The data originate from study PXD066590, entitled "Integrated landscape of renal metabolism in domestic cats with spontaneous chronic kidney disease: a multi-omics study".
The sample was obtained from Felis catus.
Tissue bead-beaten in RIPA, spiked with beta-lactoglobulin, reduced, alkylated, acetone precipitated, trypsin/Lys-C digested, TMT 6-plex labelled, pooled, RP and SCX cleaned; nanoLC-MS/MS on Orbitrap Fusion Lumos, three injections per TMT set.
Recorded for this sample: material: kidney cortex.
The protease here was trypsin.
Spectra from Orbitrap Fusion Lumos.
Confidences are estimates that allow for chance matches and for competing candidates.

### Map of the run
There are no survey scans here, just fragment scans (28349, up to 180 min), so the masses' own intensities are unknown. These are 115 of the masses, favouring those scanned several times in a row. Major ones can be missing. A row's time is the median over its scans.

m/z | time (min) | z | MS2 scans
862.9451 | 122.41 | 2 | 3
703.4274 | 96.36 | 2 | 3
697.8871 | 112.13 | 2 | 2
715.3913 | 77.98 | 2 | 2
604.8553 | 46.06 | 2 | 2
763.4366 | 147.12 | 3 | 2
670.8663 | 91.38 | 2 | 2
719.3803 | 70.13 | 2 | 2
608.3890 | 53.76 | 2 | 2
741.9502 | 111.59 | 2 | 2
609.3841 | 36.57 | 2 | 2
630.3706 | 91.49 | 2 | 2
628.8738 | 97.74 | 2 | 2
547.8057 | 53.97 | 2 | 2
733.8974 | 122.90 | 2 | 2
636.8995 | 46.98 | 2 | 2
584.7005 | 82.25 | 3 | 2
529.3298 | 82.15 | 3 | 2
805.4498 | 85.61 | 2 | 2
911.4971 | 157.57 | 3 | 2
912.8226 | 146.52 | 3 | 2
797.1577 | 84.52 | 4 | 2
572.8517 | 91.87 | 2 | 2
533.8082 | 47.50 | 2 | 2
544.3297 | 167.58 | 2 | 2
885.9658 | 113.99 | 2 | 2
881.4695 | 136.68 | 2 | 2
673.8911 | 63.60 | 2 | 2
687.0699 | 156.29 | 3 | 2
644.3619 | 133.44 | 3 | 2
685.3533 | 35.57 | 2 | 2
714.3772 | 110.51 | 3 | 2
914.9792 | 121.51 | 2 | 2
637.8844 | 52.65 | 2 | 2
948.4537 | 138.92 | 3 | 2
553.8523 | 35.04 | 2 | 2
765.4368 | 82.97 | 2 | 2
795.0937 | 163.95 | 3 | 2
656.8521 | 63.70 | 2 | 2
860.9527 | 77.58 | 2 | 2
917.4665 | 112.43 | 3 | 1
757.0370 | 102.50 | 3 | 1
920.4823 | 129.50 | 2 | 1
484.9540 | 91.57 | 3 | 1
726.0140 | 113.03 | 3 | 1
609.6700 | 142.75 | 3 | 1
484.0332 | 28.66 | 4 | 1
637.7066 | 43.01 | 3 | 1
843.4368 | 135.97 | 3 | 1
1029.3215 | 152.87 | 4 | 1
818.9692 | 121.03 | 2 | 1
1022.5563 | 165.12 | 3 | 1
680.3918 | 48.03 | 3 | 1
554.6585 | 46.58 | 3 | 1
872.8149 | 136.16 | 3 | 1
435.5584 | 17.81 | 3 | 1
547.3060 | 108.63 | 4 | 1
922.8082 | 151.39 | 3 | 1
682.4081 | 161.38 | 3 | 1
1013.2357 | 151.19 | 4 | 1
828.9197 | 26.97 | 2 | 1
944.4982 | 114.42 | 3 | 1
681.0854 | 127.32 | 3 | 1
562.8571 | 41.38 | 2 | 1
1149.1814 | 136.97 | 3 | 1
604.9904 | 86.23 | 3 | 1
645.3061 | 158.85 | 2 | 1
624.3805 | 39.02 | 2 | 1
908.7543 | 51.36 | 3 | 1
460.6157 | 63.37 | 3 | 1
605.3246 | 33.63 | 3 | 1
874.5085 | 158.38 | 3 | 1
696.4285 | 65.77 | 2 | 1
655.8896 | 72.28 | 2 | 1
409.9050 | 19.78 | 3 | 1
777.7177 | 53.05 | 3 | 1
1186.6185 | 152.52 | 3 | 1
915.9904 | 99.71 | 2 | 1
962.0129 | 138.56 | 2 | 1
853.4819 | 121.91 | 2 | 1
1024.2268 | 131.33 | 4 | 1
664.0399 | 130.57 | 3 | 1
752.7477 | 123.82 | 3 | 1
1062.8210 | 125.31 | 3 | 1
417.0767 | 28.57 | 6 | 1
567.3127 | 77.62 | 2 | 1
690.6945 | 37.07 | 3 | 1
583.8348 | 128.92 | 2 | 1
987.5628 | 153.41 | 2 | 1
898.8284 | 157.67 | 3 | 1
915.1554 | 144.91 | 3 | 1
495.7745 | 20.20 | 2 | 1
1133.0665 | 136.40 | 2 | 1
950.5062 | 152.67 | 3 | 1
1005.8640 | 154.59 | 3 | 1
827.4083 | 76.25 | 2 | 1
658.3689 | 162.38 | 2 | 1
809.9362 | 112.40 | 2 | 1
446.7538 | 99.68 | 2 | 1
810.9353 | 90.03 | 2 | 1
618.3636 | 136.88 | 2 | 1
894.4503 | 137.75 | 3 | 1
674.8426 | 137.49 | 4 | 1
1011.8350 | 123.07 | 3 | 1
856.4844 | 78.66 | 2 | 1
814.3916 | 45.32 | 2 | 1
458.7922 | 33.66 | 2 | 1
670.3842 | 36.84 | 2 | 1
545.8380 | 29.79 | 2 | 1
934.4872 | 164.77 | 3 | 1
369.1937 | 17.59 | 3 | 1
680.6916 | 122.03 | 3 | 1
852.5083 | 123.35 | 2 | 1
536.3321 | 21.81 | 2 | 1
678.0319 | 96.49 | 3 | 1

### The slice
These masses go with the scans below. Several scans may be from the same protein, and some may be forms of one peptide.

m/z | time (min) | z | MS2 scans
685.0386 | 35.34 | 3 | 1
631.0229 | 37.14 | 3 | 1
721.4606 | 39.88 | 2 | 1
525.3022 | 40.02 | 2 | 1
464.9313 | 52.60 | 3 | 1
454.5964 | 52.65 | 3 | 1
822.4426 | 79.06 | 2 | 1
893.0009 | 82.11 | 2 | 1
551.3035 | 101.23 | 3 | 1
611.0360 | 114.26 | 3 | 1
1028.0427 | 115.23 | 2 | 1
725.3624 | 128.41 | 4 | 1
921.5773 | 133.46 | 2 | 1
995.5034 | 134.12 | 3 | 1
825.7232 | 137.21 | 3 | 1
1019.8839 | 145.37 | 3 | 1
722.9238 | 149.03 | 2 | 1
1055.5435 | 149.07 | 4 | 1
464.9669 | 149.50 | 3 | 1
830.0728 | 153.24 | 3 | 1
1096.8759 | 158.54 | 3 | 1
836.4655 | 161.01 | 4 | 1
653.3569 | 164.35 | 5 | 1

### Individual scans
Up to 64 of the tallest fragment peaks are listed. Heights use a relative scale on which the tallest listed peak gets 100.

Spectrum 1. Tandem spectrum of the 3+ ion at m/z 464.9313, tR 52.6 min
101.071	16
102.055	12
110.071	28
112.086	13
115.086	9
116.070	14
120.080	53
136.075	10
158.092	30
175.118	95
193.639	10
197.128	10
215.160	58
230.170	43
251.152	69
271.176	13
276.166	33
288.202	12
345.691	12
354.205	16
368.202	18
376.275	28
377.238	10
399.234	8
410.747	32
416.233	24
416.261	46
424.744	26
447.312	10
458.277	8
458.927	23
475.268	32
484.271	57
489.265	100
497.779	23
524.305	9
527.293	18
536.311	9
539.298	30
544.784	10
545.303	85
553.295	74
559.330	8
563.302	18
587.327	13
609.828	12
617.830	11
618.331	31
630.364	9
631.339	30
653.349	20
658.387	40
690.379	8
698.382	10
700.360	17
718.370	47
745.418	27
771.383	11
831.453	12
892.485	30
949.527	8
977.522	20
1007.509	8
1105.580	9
Fragment matches: immonium Q at 101.071, immonium E at 102.055, immonium R-NH3 at 112.086, immonium F at 120.080, y1-NH3 at 158.092, y1 at 175.118, b1++ at 193.639, whole tag at 230.170, b2++ at 251.152, y2-NH3 at 271.176, y2 at 288.202, b4++ at 368.202, y3-NH3 at 399.234, b5-NH3++ at 416.233, y3 at 416.261, b5++ at 424.744, precursor-H2O+++ at 458.927, b2-NH3 at 484.271, b6++ at 489.265, y4-H2O at 527.293, b7-NH3++ at 544.784, y4 at 545.303, b7++ at 553.295, b3-NH3 at 631.339, y5 at 658.387, b4-NH3 at 718.370, y6 at 745.418, b5-NH3 at 831.453, y7 at 892.485, a6 at 949.527, b6 at 977.522, y8 at 1007.509, b7 at 1105.580
Peptide call: (+229.16)-RDFSLEQLR
Match confidence: high, 99%
Protein: Cytochrome b5 heme-binding domain-containing protein (PGRMC2, A0ABI7XCH6)

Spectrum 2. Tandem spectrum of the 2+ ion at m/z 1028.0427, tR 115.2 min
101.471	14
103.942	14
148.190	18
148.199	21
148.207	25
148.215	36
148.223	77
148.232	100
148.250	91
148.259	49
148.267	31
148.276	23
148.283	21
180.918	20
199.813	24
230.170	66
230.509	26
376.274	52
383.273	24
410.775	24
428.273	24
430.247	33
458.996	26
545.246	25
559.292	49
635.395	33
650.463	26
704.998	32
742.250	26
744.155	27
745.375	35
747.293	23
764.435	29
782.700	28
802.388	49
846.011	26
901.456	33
Fragment matches: whole tag at 230.170, y1 at 376.274, b2 at 430.247, b3 at 559.292, y4 at 635.395, b4 at 745.375, y5 at 764.435, b5 at 802.388, b6 at 901.456
Peptide call: (+229.16)-AEEWGVQYVETSAK(+229.16)
Match confidence: high, 99%
Protein: a variant or close relative of Small monomeric GTPase (RALA, A0ABI7XH31)

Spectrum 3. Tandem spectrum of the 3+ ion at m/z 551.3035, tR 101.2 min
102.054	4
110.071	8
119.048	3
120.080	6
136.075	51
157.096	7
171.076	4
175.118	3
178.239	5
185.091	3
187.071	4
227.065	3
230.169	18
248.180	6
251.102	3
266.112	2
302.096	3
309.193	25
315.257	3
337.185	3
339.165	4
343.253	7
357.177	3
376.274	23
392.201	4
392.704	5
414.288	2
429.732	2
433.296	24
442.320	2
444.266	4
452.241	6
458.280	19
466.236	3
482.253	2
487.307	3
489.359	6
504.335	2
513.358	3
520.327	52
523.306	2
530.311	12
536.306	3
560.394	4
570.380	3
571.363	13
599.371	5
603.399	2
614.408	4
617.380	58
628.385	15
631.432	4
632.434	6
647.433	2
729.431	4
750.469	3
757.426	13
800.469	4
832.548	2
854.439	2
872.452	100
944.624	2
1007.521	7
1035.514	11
Fragment matches: immonium E at 102.054, immonium Y at 136.075, internal PS-CO at 157.096, internal PS at 185.091, internal GE at 187.071, whole tag at 230.169, internal GED at 302.096, y4++ at 309.193, a1 at 315.257, b1 at 343.253, y1 at 376.274, y2 at 433.296, b2 at 458.280, y3 at 520.327, b3 at 571.363, y4-H2O at 599.371, y4 at 617.380, b4 at 628.385, a5 at 729.431, b5 at 757.426, b6-H2O at 854.439, b6 at 872.452, a7 at 1007.521, b7 at 1035.514
Peptide call: (+229.16)-LDLGEDYPSGK(+229.16)
Match confidence: high, 99%
Protein: RNA helicase (DHX15, A0ABI7YWI5)

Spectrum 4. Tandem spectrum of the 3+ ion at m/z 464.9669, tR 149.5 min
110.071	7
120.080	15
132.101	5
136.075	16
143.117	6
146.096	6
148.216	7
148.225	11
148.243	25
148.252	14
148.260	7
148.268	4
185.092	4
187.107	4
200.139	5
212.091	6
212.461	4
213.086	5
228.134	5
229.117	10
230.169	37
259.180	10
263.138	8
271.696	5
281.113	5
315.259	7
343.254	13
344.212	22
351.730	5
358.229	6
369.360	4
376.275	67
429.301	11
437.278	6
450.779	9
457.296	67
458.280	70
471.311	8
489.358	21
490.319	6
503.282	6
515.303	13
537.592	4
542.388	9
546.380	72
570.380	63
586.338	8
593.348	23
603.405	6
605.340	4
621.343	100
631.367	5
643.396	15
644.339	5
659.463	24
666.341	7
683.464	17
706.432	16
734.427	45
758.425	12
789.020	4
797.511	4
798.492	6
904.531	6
Fragment matches: immonium Y at 136.075, whole tag at 230.169, a1 at 315.259, b1 at 343.254, y1 at 376.275, b2 at 458.280, y2 at 489.358, y3 at 546.380, a3 at 593.348, b3 at 621.343, y4 at 659.463, a4 at 706.432, b4 at 734.427, b6 at 904.531
Peptide call: (+229.16)-LDYILGLK(+229.16)
Match confidence: high, 99%
Protein: Small ribosomal subunit protein uS4 (RPS9, A0ABI8AN47)

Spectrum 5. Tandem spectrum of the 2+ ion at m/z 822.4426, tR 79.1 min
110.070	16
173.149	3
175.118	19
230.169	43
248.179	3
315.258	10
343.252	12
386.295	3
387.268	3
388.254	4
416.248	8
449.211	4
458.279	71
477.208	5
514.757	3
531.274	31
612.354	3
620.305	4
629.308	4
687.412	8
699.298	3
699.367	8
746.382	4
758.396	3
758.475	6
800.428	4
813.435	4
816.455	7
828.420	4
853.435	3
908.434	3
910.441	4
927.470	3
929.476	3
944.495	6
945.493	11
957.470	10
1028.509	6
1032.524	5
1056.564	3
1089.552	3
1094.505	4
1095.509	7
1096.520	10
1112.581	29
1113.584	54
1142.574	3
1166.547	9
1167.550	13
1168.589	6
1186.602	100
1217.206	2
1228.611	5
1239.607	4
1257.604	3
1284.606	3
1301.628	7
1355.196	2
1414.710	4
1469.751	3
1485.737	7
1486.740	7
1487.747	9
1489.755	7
Fragment matches: y1 at 175.118, whole tag at 230.169, a1 at 315.258, b1 at 343.252, y3 at 387.268, b2 at 458.279, b4 at 612.354, y6 at 687.412, a6 at 800.428, precursor-H2O++ at 813.435, y7 at 816.455, b6 at 828.420, a7 at 929.476, y8 at 945.493, b7 at 957.470, b8 at 1028.509, y9 at 1032.524, y10 at 1089.552, y11-H2O at 1168.589, y11 at 1186.602, b10-H2O at 1239.607, b10 at 1257.604, y12-NH3 at 1284.606, y12 at 1301.628, b12 at 1469.751
Peptide call: (+229.16)-LDPGSEEAQTLVR
Match confidence: high, 99%
Protein: Elongation factor 1-gamma (A0ABI8ARM0)

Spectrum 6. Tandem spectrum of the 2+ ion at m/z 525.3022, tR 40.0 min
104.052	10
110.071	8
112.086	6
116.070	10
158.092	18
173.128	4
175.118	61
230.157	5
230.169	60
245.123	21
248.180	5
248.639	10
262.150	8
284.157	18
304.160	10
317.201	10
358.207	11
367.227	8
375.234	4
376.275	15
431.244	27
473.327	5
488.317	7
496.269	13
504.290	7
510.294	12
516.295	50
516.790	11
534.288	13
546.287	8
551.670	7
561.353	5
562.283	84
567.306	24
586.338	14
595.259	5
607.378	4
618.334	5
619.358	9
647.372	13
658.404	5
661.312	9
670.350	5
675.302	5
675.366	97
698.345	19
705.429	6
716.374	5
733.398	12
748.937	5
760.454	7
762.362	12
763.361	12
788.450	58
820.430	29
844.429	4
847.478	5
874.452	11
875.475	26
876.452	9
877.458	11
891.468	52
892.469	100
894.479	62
Fragment matches: immonium M at 104.052, immonium R-NH3 at 112.086, y1-NH3 at 158.092, y1 at 175.118, whole tag at 230.169, y2-NH3 at 245.123, y2 at 262.150, b1 at 317.201, y3-NH3 at 358.207, y3 at 375.234, b2 at 431.244, y4 at 488.317, precursor-H2O++ at 516.295, precursor-NH3++ at 516.790, a3 at 534.288, b3 at 562.283, y5 at 619.358, a4 at 647.372, b4 at 675.366, y6-NH3 at 716.374, y6 at 733.398, a5 at 760.454, b5 at 788.450, b6 at 875.475
Peptide call: (+229.16)-SNMLLSR
Match confidence: high, 99%
Protein: NIPSNAP domain-containing protein (NIPSNAP2, A0ABI7XNY6)

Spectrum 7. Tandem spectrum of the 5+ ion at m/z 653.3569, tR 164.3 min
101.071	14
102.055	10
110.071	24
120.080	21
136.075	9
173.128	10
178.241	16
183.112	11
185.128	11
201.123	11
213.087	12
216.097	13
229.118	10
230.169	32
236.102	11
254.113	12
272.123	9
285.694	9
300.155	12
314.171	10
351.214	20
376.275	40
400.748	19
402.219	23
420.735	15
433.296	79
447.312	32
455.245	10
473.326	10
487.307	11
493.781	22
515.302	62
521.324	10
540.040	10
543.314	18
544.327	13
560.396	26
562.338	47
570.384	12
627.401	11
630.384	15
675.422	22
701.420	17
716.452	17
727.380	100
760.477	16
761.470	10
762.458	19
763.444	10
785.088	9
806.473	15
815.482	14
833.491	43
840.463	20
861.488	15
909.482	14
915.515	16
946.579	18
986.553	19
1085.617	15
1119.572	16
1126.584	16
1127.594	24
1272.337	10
Fragment matches: immonium Q at 101.071, immonium E at 102.055, immonium H at 110.071, internal LS-CO at 173.128, internal LS-H2O at 183.112, internal AL at 185.128, internal LS at 201.123, internal PD at 213.087, internal SQ at 216.097, internal DI at 229.118, whole tag at 230.169, internal PSS-H2O at 254.113, internal PSS at 272.123, internal LDA at 300.155, internal ALE at 314.171, y1 at 376.275, b2 at 402.219, y2 at 433.296, a3 at 487.307, b3 at 515.302, y3-H2O at 544.327, y3 at 562.338, y4 at 675.422, b5 at 727.380, y5 at 762.458, y6-H2O at 815.482, y6 at 833.491, b6 at 840.463, b7-H2O at 909.482, y7 at 946.579, b9 at 1126.584
Peptide call: (+229.16)-GDIPDLSQAPSSLLDALEQHLASLEGK(+229.16)
Match confidence: fairly high, 90%
Protein: ENTH domain-containing protein (PICALM, A0ABI7YYW7)

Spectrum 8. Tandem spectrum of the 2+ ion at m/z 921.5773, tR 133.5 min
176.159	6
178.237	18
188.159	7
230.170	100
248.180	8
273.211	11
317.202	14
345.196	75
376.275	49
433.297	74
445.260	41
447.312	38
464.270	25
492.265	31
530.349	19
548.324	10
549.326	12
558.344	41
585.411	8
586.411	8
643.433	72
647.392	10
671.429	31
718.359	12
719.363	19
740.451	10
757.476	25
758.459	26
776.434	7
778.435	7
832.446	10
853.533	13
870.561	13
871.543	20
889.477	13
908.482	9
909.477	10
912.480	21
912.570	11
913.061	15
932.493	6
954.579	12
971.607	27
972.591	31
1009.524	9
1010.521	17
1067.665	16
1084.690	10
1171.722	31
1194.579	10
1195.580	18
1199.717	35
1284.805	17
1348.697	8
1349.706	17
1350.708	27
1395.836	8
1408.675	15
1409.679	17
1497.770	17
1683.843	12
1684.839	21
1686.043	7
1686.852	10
Fragment matches: whole tag at 230.170, b1 at 317.202, y1 at 376.275, b2 at 445.260, y2 at 447.312, a3 at 530.349, b3 at 558.344, y4 at 643.433, b4 at 671.429, b5-H2O at 740.451, y5 at 757.476, b5 at 758.459, b6-H2O at 853.533, y6 at 870.561, b6 at 871.543, precursor-H2O++ at 912.570, precursor-NH3++ at 913.061, b7-H2O at 954.579, y7 at 971.607, b7 at 972.591, b8-H2O at 1067.665, y8 at 1084.690, y9 at 1171.722, b9 at 1199.717, y10 at 1284.805, b11 at 1395.836
Peptide call: (+229.16)-SQIISLTLNPVAK(+229.16)
Match confidence: high, 99%
Protein: Polymeric immunoglobulin receptor (PIGR, A0ABI7W8F2)

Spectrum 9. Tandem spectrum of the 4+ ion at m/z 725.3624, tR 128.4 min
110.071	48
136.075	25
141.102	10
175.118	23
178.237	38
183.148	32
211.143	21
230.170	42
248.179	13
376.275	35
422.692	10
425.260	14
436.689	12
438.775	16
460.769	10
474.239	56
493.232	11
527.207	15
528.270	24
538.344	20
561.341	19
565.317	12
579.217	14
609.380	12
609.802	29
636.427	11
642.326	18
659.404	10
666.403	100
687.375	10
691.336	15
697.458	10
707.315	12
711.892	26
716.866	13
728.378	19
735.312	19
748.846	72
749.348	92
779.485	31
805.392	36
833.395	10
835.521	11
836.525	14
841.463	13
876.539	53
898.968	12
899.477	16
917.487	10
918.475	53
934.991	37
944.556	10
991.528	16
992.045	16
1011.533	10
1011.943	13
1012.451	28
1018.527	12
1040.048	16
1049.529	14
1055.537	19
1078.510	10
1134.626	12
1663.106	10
Fragment matches: immonium H at 110.071, immonium Y at 136.075, y1 at 175.118, internal PL-CO at 183.148, internal PL at 211.143, whole tag at 230.170, y3 at 425.260, y8++ at 438.775, b2 at 474.239, internal PAGGED at 527.207, b7++ at 528.270, y4 at 538.344, internal HYYD at 579.217, y5 at 609.380, b8++ at 609.802, b4 at 642.326, y6 at 666.403, b9++ at 691.336, b10++ at 748.846, b10++ 13C at 749.348, y7 at 779.485, b5 at 805.392, y8 at 876.539, b6 at 918.475, b16++ at 1011.943, b16++ 13C at 1012.451, b7 at 1055.537
Peptide call: (+229.16)-EDPAYLHYYDPAGGEDPLGAIHLR
Match confidence: high, 99%
Protein: Pleckstrin (PLEK, A0ABI7Z0C4)
Probably co-isolated: (+229.16)-TAYYLTSQTMVDNVALR [z=3] - b3 at 565.317, y6 at 687.375, b4 at 728.378, b5 at 841.463, y8 at 917.487, y9 at 1018.527

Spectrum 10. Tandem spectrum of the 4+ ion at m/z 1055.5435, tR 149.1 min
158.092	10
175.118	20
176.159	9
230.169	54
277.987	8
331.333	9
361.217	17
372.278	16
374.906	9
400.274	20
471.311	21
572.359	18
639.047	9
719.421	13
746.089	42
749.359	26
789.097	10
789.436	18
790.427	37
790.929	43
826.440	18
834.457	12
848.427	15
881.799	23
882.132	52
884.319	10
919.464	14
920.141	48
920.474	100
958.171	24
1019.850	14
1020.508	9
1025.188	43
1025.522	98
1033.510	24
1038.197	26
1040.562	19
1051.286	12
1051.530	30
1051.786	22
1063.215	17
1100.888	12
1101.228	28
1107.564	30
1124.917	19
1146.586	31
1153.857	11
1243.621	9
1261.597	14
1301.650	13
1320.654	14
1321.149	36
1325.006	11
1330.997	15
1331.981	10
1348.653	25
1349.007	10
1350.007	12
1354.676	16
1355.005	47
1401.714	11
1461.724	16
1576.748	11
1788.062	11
Fragment matches: y1-NH3 at 158.092, y1 at 175.118, whole tag at 230.169, y3 at 361.217, a2 at 372.278, b2 at 400.274, b3 at 471.311, b4 at 572.359, b5 at 719.421, b14+++ at 746.089, y6 at 749.359, b15+++ at 789.097, b15+++ 13C at 789.436, b10++ at 790.427, b10++ 13C at 790.929, y7 at 848.427, b17+++ at 881.799, b17+++ 13C at 882.132, y8 at 919.464, b18+++ at 920.141, b18+++ 13C at 920.474, b21+++ at 1025.188, b21+++ 13C at 1025.522, y9 at 1033.510, y23+++ at 1038.197, precursor-NH3++++ at 1051.286, precursor-NH3++++ 13C at 1051.530, precursor-NH3++++ 13C2 at 1051.786, b23+++ at 1100.888, b23+++ 13C at 1101.228, b8 at 1107.564, y10 at 1146.586, y21++ at 1320.654, y21++ 13C at 1321.149, y12 at 1348.653, b30+++ at 1349.007, y13 at 1461.724, y14 at 1576.748
Peptide call: (+229.16)-GLATFC(+57.02)LDK(+229.16)DALK(+229.16)DEYDDLSDLNAVQMESVR
Match confidence: high, 99%
Protein: Cytochrome b5 heme-binding domain-containing protein (PGRMC2, A0ABI7XCH6)

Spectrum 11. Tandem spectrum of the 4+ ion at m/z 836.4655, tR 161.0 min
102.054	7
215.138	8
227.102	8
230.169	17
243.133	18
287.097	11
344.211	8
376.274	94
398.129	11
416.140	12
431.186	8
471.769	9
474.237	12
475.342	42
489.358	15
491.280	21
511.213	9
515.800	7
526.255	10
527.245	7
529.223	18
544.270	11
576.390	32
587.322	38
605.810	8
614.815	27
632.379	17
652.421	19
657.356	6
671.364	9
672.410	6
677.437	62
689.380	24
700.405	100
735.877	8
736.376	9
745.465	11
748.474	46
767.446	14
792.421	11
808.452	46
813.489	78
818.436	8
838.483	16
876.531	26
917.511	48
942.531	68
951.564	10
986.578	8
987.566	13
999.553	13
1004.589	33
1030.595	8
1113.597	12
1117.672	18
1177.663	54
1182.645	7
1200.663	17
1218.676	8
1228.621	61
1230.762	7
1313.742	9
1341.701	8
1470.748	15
Fragment matches: immonium E at 102.054, internal EL-CO at 215.138, whole tag at 230.169, internal EL at 243.133, internal GND at 287.097, y1 at 376.274, internal EGND at 416.140, b2 at 474.237, y2 at 475.342, y3 at 576.390, b3 at 587.322, a4 at 672.410, y4 at 677.437, b4 at 700.405, y5 at 748.474, b5 at 813.489, y6 at 876.531, b6 at 942.531, y7-H2O at 986.578, y7-NH3 at 987.566, b7 at 999.553, y7 at 1004.589, b8 at 1113.597, y8 at 1117.672, b9 at 1228.621, y9 at 1230.762, b10 at 1341.701, b11 at 1470.748
Peptide call: (+229.16)-DELILEGNDIELVSNSAALIQQATTVK(+229.16)
Match confidence: high, 99%
Protein: Large ribosomal subunit protein uL6 (RPL9, A0ABI7YIU2)

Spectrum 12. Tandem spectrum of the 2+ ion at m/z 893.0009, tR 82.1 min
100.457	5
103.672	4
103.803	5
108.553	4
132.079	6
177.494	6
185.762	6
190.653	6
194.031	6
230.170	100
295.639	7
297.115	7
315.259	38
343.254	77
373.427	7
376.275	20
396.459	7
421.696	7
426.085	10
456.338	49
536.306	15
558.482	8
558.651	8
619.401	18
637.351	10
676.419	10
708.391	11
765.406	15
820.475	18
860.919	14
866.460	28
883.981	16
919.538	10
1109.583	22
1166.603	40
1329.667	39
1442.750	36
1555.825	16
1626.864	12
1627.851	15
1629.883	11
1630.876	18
Fragment matches: whole tag at 230.170, a1 at 315.259, b1 at 343.254, y1 at 376.275, b2 at 456.338, y2 at 536.306, b3 at 619.401, y3 at 637.351, b4 at 676.419, y4 at 708.391, y5 at 765.406, b6 at 820.475, y6 at 866.460, b7 at 919.538, y9 at 1109.583, y10 at 1166.603, y11 at 1329.667, y12 at 1442.750
Peptide call: (+229.16)-IIYGGSVTGATC(+57.02)K(+229.16)
Match confidence: high, 99%
Protein: Triosephosphate isomerase (USP5, A0ABI7XRR2)

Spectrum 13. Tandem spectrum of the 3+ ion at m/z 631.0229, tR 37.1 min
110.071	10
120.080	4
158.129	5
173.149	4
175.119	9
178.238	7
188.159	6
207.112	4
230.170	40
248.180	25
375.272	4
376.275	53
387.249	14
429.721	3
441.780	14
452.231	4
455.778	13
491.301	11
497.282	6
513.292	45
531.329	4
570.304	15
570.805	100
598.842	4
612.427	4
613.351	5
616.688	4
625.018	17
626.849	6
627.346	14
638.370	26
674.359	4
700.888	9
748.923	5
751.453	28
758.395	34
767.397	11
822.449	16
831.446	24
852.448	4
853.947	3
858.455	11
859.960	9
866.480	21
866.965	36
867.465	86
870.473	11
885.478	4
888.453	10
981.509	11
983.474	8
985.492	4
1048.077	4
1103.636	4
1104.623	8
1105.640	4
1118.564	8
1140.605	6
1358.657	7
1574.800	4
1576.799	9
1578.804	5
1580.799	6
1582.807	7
Fragment matches: immonium H at 110.071, immonium F at 120.080, whole tag at 230.170, y1 at 376.275, b3++ at 387.249, b4++ at 455.778, y2 at 491.301, b5++ at 513.292, b6++ at 570.805, precursor-H2O+++ at 625.018, b7++ at 627.346, y3 at 638.370, b8++ at 700.888, y4 at 751.453, b9++ at 758.395, y5 at 866.480, y6 at 981.509, y7 at 1118.564, b6 at 1140.605
Peptide call: (+229.16)-GK(+229.16)EHDDIFDK(+229.16)
Match confidence: high, 99%
Protein: Dynamin-like GTPase OPA1, mitochondrial (OPA1, A0ABI7ZJL2)

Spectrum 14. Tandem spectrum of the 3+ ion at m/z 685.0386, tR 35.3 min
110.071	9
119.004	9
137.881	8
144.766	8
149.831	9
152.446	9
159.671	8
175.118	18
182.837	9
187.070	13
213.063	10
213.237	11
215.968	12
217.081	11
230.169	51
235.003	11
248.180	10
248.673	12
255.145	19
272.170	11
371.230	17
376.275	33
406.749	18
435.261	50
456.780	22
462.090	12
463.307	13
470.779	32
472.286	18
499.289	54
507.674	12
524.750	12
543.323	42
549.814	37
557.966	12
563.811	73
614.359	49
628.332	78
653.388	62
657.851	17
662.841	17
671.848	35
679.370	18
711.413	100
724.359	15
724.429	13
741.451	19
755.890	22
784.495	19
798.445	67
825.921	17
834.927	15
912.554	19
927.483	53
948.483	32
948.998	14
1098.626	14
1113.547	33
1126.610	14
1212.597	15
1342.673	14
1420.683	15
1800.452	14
Fragment matches: y1 at 175.118, internal GE at 187.070, internal ES at 217.081, whole tag at 230.169, y2-NH3 at 255.145, y2 at 272.170, b6++ at 371.230, b7++ at 406.749, b8++ at 435.261, b9++ at 470.779, y4 at 472.286, b10++ at 499.289, y5 at 543.323, b11++ at 563.811, y6 at 614.359, b12++ at 628.332, b13-H2O++ at 662.841, b13++ at 671.848, y7 at 711.413, b6-NH3 at 724.429, b6 at 741.451, b15++ at 755.890, y8 at 798.445, b17-H2O++ at 825.921, b17++ at 834.927, y9 at 927.483, y11 at 1113.547, b11 at 1126.610, b13 at 1342.673
Peptide call: (+229.16)-RGLGAGAGAGEESPAASLPR
Match confidence: high, 99%
Protein: Cytochrome b5 heme-binding domain-containing protein (PGRMC2, A0ABI7XCH6)

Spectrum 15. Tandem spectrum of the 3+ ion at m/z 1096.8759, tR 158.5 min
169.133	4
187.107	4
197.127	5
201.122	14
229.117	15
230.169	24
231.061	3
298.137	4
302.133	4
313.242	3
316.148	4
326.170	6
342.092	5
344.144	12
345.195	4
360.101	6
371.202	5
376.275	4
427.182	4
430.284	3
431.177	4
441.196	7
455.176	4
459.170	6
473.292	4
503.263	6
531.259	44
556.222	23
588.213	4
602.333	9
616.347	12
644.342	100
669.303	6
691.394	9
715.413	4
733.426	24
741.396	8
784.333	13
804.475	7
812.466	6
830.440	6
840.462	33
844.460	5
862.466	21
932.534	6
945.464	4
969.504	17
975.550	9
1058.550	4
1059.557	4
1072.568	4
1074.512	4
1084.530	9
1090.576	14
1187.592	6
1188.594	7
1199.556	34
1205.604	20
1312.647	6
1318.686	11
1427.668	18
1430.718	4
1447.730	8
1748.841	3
Fragment matches: internal PV-CO at 169.133, internal PV at 197.127, internal LS at 201.122, internal VE at 229.117, whole tag at 230.169, internal DD at 231.061, internal DLS-H2O at 298.137, internal SDV at 302.133, internal DLS at 316.148, internal PVE at 326.170, internal EDD-H2O at 342.092, internal VED at 344.144, b1 at 345.195, internal EDD at 360.101, internal DLSD at 431.177, internal PVED at 441.196, internal VEDD at 459.170, internal K(+229.16)D at 473.292, a3 at 503.263, b3 at 531.259, internal PVEDD at 556.222, internal EK(+229.16)D at 602.333, a4 at 616.347, b4 at 644.342, internal PVEDDI at 669.303, y4-H2O at 715.413, y4 at 733.426, b5 at 741.396, a6 at 812.466, b6 at 840.462, y5-H2O at 844.460, y5 at 862.466, b7 at 969.504, y6 at 975.550, y7-H2O at 1072.568, b8 at 1084.530, y7 at 1090.576, y8-H2O at 1187.592, y8-H2O 13C at 1188.594, b9 at 1199.556, y8 at 1205.604, b10 at 1312.647, y9 at 1318.686, b11 at 1427.668, y10 at 1447.730, y13 at 1748.841
Peptide call: (+229.16)-DGELPVEDDIDLSDVELDDLEK(+229.16)DEL
Match confidence: high, 99%
Protein: Protein disulfide-isomerase A6 (PDIA6, A0ABI7X3W3)

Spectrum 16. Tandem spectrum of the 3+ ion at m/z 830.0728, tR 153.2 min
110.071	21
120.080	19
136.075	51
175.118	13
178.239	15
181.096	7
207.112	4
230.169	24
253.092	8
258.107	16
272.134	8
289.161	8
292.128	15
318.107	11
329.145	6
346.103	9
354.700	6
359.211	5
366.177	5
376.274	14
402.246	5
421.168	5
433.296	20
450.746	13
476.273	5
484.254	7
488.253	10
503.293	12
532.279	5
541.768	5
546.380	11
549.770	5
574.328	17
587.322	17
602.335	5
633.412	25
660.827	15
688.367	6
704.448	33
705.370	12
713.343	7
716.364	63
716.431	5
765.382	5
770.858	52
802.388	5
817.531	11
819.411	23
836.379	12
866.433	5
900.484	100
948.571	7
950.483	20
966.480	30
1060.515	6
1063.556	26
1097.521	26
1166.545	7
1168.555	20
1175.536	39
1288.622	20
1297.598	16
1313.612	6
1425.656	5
Fragment matches: immonium F at 120.080, immonium Y at 136.075, y1 at 175.118, whole tag at 230.169, internal QE at 258.107, y2-NH3 at 272.134, y2 at 289.161, internal YQ at 292.128, internal QEA at 329.145, b1 at 359.211, y3 at 402.246, internal YQE at 421.168, b2 at 488.253, y4 at 503.293, y5 at 574.328, b3 at 587.322, a4 at 688.367, y6 at 705.370, b4 at 716.364, y7-NH3 at 802.388, y7 at 819.411, b6 at 900.484, y8 at 966.480, b7 at 1063.556, y9 at 1097.521, y10 at 1168.555, y11 at 1297.598, y12 at 1425.656
Peptide call: (+229.16)-EEVELAYQEAMFNMATLNR
Match confidence: high, 99%
Protein: selenide, water dikinase (SEPHS2, A0ABI8A8V6)

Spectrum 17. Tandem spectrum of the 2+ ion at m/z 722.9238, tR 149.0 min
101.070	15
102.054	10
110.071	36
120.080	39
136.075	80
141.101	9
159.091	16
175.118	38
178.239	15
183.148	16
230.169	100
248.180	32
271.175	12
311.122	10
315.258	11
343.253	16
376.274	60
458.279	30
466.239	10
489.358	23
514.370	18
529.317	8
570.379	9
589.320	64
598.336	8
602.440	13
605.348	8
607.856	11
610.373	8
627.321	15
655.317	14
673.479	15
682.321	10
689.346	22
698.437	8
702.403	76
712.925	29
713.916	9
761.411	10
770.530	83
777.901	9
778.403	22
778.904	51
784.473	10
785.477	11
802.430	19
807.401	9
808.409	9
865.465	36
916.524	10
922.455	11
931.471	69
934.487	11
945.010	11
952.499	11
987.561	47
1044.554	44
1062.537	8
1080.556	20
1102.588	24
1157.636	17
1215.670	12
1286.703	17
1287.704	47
Fragment matches: immonium E at 102.054, y1 at 175.118, whole tag at 230.169, y2-NH3 at 271.175, a1 at 315.258, b1 at 343.253, b2 at 458.279, y4 at 514.370, b3 at 529.317, b4 at 689.346, precursor-H2O++ at 713.916, b5 at 802.430, y7 at 916.524, b6 at 931.471, y8 at 987.561, b7 at 1044.554, y9 at 1102.588, b8 at 1157.636
Peptide call: (+229.16)-LDAC(+57.02)LELLIR
Match confidence: high, 99%
Protein: Coatomer subunit beta' (COPB2, A0ABI7XSD1)

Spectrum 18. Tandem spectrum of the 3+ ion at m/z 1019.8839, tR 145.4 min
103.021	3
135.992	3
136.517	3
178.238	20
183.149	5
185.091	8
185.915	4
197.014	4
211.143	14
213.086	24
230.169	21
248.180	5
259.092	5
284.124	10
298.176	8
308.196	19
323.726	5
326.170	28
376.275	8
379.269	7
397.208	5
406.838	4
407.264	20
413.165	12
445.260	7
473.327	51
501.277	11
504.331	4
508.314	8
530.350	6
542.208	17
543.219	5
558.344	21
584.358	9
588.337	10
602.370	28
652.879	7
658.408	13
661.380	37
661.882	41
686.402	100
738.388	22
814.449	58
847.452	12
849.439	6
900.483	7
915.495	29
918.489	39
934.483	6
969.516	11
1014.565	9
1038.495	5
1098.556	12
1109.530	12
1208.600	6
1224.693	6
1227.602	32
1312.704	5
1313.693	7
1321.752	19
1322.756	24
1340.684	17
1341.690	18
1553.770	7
Fragment matches: internal LP-CO at 183.149, internal PD-CO at 185.091, internal LP at 211.143, internal PD at 213.086, whole tag at 230.169, internal EE at 259.092, internal PGE at 284.124, internal VTP at 298.176, internal PPL at 308.196, internal LPD at 326.170, y1 at 376.275, internal PDIA at 397.208, internal PPLV at 407.264, internal PGEE at 413.165, b3 at 445.260, y2 at 473.327, internal PPLVT at 508.314, a4 at 530.350, internal PGEEE at 542.208, b4 at 558.344, y3-H2O at 584.358, y3 at 602.370, a5 at 658.408, y10++ at 661.380, y10++ 13C at 661.882, b5 at 686.402, y5 at 814.449, y6 at 915.495, b8 at 969.516, y7 at 1014.565, b9 at 1098.556, y9 at 1224.693, b10 at 1227.602, y10 at 1321.752, y10 13C at 1322.756, b11 at 1340.684, b11 13C at 1341.690
Peptide call: (+229.16)-GTGLQPGEEELPDIAPPLVTPDEPK(+229.16)
Match confidence: high, 99%
Protein: Triosephosphate isomerase (USP5, A0ABI7XRR2)

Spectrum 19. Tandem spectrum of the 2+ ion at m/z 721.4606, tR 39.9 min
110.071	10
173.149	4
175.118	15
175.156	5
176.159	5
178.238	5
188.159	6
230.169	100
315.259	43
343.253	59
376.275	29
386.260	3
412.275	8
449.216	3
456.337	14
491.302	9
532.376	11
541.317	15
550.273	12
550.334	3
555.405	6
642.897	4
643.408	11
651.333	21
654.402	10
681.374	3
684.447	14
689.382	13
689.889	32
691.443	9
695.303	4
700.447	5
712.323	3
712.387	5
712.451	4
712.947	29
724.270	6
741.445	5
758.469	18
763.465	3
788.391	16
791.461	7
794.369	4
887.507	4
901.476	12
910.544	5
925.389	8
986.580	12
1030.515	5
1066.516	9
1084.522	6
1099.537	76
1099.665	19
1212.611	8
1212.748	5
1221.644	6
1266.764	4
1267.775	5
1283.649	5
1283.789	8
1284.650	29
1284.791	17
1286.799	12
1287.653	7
Fragment matches: whole tag at 230.169, a1 at 315.259, b1 at 343.253, y1 at 376.275, b2 at 456.337, y2 at 532.376, y7++ at 550.334, y3-H2O at 643.408, b4 at 684.447, precursor-H2O++ at 712.451, precursor-NH3++ at 712.947, y4-NH3 at 741.445, y4 at 758.469, b6 at 910.544, y6 at 986.580, y7 at 1099.665
Peptide call: (+229.16)-IIEVPERK(+229.16)
Match confidence: medium, 80%
Other candidates: (+229.16)-IIVEPERK(+229.16) [very low, 10%]
The peaks leave doubt about the order of one residue pair.
Protein: V-type proton ATPase subunit D (A0ABI8AAC6), if the peptide is right

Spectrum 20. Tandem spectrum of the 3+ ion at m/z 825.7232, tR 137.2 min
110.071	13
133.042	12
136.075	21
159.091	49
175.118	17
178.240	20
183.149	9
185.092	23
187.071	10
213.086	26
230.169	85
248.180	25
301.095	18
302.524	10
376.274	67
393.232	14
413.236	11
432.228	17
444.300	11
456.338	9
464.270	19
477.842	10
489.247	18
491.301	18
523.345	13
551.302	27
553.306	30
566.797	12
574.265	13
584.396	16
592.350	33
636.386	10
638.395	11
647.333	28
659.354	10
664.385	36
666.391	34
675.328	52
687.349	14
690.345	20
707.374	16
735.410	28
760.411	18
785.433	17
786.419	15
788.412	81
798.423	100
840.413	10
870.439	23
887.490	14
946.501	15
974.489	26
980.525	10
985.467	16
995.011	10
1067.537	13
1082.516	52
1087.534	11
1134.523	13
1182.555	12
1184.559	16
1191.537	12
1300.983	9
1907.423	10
Fragment matches: immonium C(cam) at 133.042, immonium Y at 136.075, immonium W at 159.091, whole tag at 230.169, y1 at 376.274, b2 at 432.228, b3 at 489.247, y2 at 491.301, y3 at 592.350, a4 at 647.333, b4 at 675.328, y4-NH3 at 690.345, y4 at 707.374, b5 at 788.412, y5 at 870.439, a6 at 946.501, b6 at 974.489, y6 at 985.467, y7 at 1082.516, b7 at 1134.523, b8 at 1191.537
Peptide call: (+229.16)-SDGWLWC(+57.02)GTTPDYDTDK(+229.16)
Match confidence: high, 99%
Protein: Mannose receptor C-type 1 (MRC1, A0ABI7XE34)

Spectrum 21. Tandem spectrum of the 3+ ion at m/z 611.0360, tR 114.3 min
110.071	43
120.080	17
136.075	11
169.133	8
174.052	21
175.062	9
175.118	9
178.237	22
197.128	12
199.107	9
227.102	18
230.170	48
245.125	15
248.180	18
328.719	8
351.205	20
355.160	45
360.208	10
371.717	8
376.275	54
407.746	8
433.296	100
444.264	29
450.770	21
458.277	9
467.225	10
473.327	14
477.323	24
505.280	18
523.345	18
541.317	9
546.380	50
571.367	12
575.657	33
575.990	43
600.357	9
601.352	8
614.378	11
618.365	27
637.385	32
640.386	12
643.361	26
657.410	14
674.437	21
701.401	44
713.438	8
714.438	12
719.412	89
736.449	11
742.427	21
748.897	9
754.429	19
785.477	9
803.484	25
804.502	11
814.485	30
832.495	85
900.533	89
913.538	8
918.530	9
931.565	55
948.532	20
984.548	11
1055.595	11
Fragment matches: internal VP-CO at 169.133, internal VP at 197.128, internal PE-CO at 199.107, internal PE at 227.102, whole tag at 230.170, internal PEQ at 355.160, y1 at 376.275, y2 at 433.296, y6++ at 450.770, b3 at 505.280, y3 at 546.380, b4-H2O at 600.357, b4 at 618.365, y4-NH3 at 657.410, y4 at 674.437, b5-H2O at 701.401, y11++ at 714.438, b5 at 719.412, y5-H2O at 785.477, y5 at 803.484, a6 at 804.502, b6-H2O at 814.485, b6 at 832.495, y6 at 900.533, b7 at 931.565
Peptide call: (+229.16)-SSTITLVPEQIGK(+229.16)
Match confidence: high, 99%
Protein: Target of myb1 like 1 membrane trafficking protein (TOM1L1, A0ABI7ZZ81)

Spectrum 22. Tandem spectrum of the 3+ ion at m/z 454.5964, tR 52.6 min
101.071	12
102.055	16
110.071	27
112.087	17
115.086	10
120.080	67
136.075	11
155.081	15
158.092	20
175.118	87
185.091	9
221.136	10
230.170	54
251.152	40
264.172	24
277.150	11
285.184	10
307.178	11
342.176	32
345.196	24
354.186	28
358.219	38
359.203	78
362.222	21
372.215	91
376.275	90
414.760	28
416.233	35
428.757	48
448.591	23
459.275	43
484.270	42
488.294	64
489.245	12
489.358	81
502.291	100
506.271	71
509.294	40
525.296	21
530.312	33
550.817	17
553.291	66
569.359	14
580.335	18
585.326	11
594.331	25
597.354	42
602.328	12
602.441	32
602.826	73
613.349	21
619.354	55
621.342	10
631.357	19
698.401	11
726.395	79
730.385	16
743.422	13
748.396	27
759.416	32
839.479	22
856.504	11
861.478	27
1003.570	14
Fragment matches: immonium E at 102.055, immonium R-NH3 at 112.087, immonium F at 120.080, y1-NH3 at 158.092, y1 at 175.118, internal PS at 185.091, whole tag at 230.170, b2++ at 251.152, y3-NH3 at 342.176, b1 at 345.196, y3 at 359.203, b4++ at 372.215, b5++ at 428.757, precursor-H2O+++ at 448.591, b2-NH3 at 484.270, y4-NH3 at 489.245, b6++ at 502.291, y4 at 506.271, y8++ at 509.294, b7++ at 550.817, b8-H2O++ at 585.326, b8++ at 594.331, b3-NH3 at 597.354, y5-NH3 at 602.328, y5 at 619.354, b4-NH3 at 726.395, y6-H2O at 730.385, b4 at 743.422, y6 at 748.396, b5-NH3 at 839.479, b5 at 856.504, y7 at 861.478, b6 at 1003.570
Peptide call: (+229.16)-DRIEIFPSR
Match confidence: high, 99%
Protein: V-type proton ATPase subunit D (A0ABI8AAC6)

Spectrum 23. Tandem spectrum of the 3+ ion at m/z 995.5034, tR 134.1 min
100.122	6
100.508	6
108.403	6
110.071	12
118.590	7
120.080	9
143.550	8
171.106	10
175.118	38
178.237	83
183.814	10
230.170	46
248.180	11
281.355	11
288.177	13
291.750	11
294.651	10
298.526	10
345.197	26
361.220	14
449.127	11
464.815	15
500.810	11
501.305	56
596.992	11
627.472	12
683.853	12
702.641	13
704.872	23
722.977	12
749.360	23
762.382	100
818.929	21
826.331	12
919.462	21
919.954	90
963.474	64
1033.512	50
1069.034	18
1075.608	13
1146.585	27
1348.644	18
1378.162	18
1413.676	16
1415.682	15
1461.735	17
Against scan 10, this peptide measures about 1234.66 Da lighter. Recurring here: scan 10's y1, y3, y6, y8, y9, y10, y12 and y13.
Fragment matches: y1 at 175.118, whole tag at 230.170, b1 at 345.197, y3 at 361.220, b5++ at 501.305, b8++ at 704.872, y6 at 749.360, b9++ at 762.382, b10++ at 818.929, y8 at 919.462, b12++ at 919.954, y9 at 1033.512, b15++ at 1069.034, y10 at 1146.585, y12 at 1348.644, y13 at 1461.735
Peptide call: (+229.16)-DALK(+229.16)DEYDDLSDLNAVQMESVR
Match confidence: high, 99%
Protein: Cytochrome b5 heme-binding domain-containing protein (PGRMC2, A0ABI7XCH6)

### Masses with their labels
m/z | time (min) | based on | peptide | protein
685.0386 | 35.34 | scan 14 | (+229.16)-RGLGAGAGAGEESPAASLPR | PGRMC2
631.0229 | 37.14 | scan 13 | (+229.16)-GK(+229.16)EHDDIFDK(+229.16) | OPA1
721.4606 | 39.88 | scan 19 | (+229.16)-IIEVPERK(+229.16) (uncertain) | V-type proton ATPase subunit D (A0ABI8AAC6), if the peptide is right
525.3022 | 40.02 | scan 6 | (+229.16)-SNMLLSR | NIPSNAP2
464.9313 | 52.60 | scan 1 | (+229.16)-RDFSLEQLR | PGRMC2
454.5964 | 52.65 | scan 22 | (+229.16)-DRIEIFPSR | V-type proton ATPase subunit D (A0ABI8AAC6)
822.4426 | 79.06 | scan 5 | (+229.16)-LDPGSEEAQTLVR | Elongation factor 1-gamma (A0ABI8ARM0)
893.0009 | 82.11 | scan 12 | (+229.16)-IIYGGSVTGATC(+57.02)K(+229.16) | USP5
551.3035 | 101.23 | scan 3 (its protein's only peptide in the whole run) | (+229.16)-LDLGEDYPSGK(+229.16) | DHX15 (rests on one peptide)
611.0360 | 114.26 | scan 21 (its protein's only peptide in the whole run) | (+229.16)-SSTITLVPEQIGK(+229.16) | TOM1L1 (rests on one peptide)
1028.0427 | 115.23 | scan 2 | (+229.16)-AEEWGVQYVETSAK(+229.16) | a variant or close relative of RALA
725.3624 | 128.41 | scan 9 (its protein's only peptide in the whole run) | (+229.16)-EDPAYLHYYDPAGGEDPLGAIHLR | PLEK (rests on one peptide)
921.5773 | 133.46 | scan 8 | (+229.16)-SQIISLTLNPVAK(+229.16) | PIGR
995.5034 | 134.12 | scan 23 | (+229.16)-DALK(+229.16)DEYDDLSDLNAVQMESVR | PGRMC2
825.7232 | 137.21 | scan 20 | (+229.16)-SDGWLWC(+57.02)GTTPDYDTDK(+229.16) | MRC1
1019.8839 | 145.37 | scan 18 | (+229.16)-GTGLQPGEEELPDIAPPLVTPDEPK(+229.16) | USP5
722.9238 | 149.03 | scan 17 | (+229.16)-LDAC(+57.02)LELLIR | COPB2
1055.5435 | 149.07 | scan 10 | (+229.16)-GLATFC(+57.02)LDK(+229.16)DALK(+229.16)DEYDDLSDLNAVQMESVR | PGRMC2
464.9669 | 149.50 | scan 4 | (+229.16)-LDYILGLK(+229.16) | RPS9
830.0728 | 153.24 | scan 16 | (+229.16)-EEVELAYQEAMFNMATLNR | SEPHS2
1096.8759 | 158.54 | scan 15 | (+229.16)-DGELPVEDDIDLSDVELDDLEK(+229.16)DEL | PDIA6
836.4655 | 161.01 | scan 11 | (+229.16)-DELILEGNDIELVSNSAALIQQATTVK(+229.16) | RPL9
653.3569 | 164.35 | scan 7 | (+229.16)-GDIPDLSQAPSSLLDALEQHLASLEGK(+229.16) | PICALM

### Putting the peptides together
- Scans 1, 10, 14 and 23: 4 peptides of Cytochrome b5 heme-binding domain-containing protein (PGRMC2, A0ABI7XCH6). These scans cover residues 110-129, 133-141 and 186-216 of its 255 residues.
- Scans 12 and 18: 2 peptides of Triosephosphate isomerase (USP5, A0ABI7XRR2). These scans cover residues 637-661 and 1048-1060 of its 1090 residues.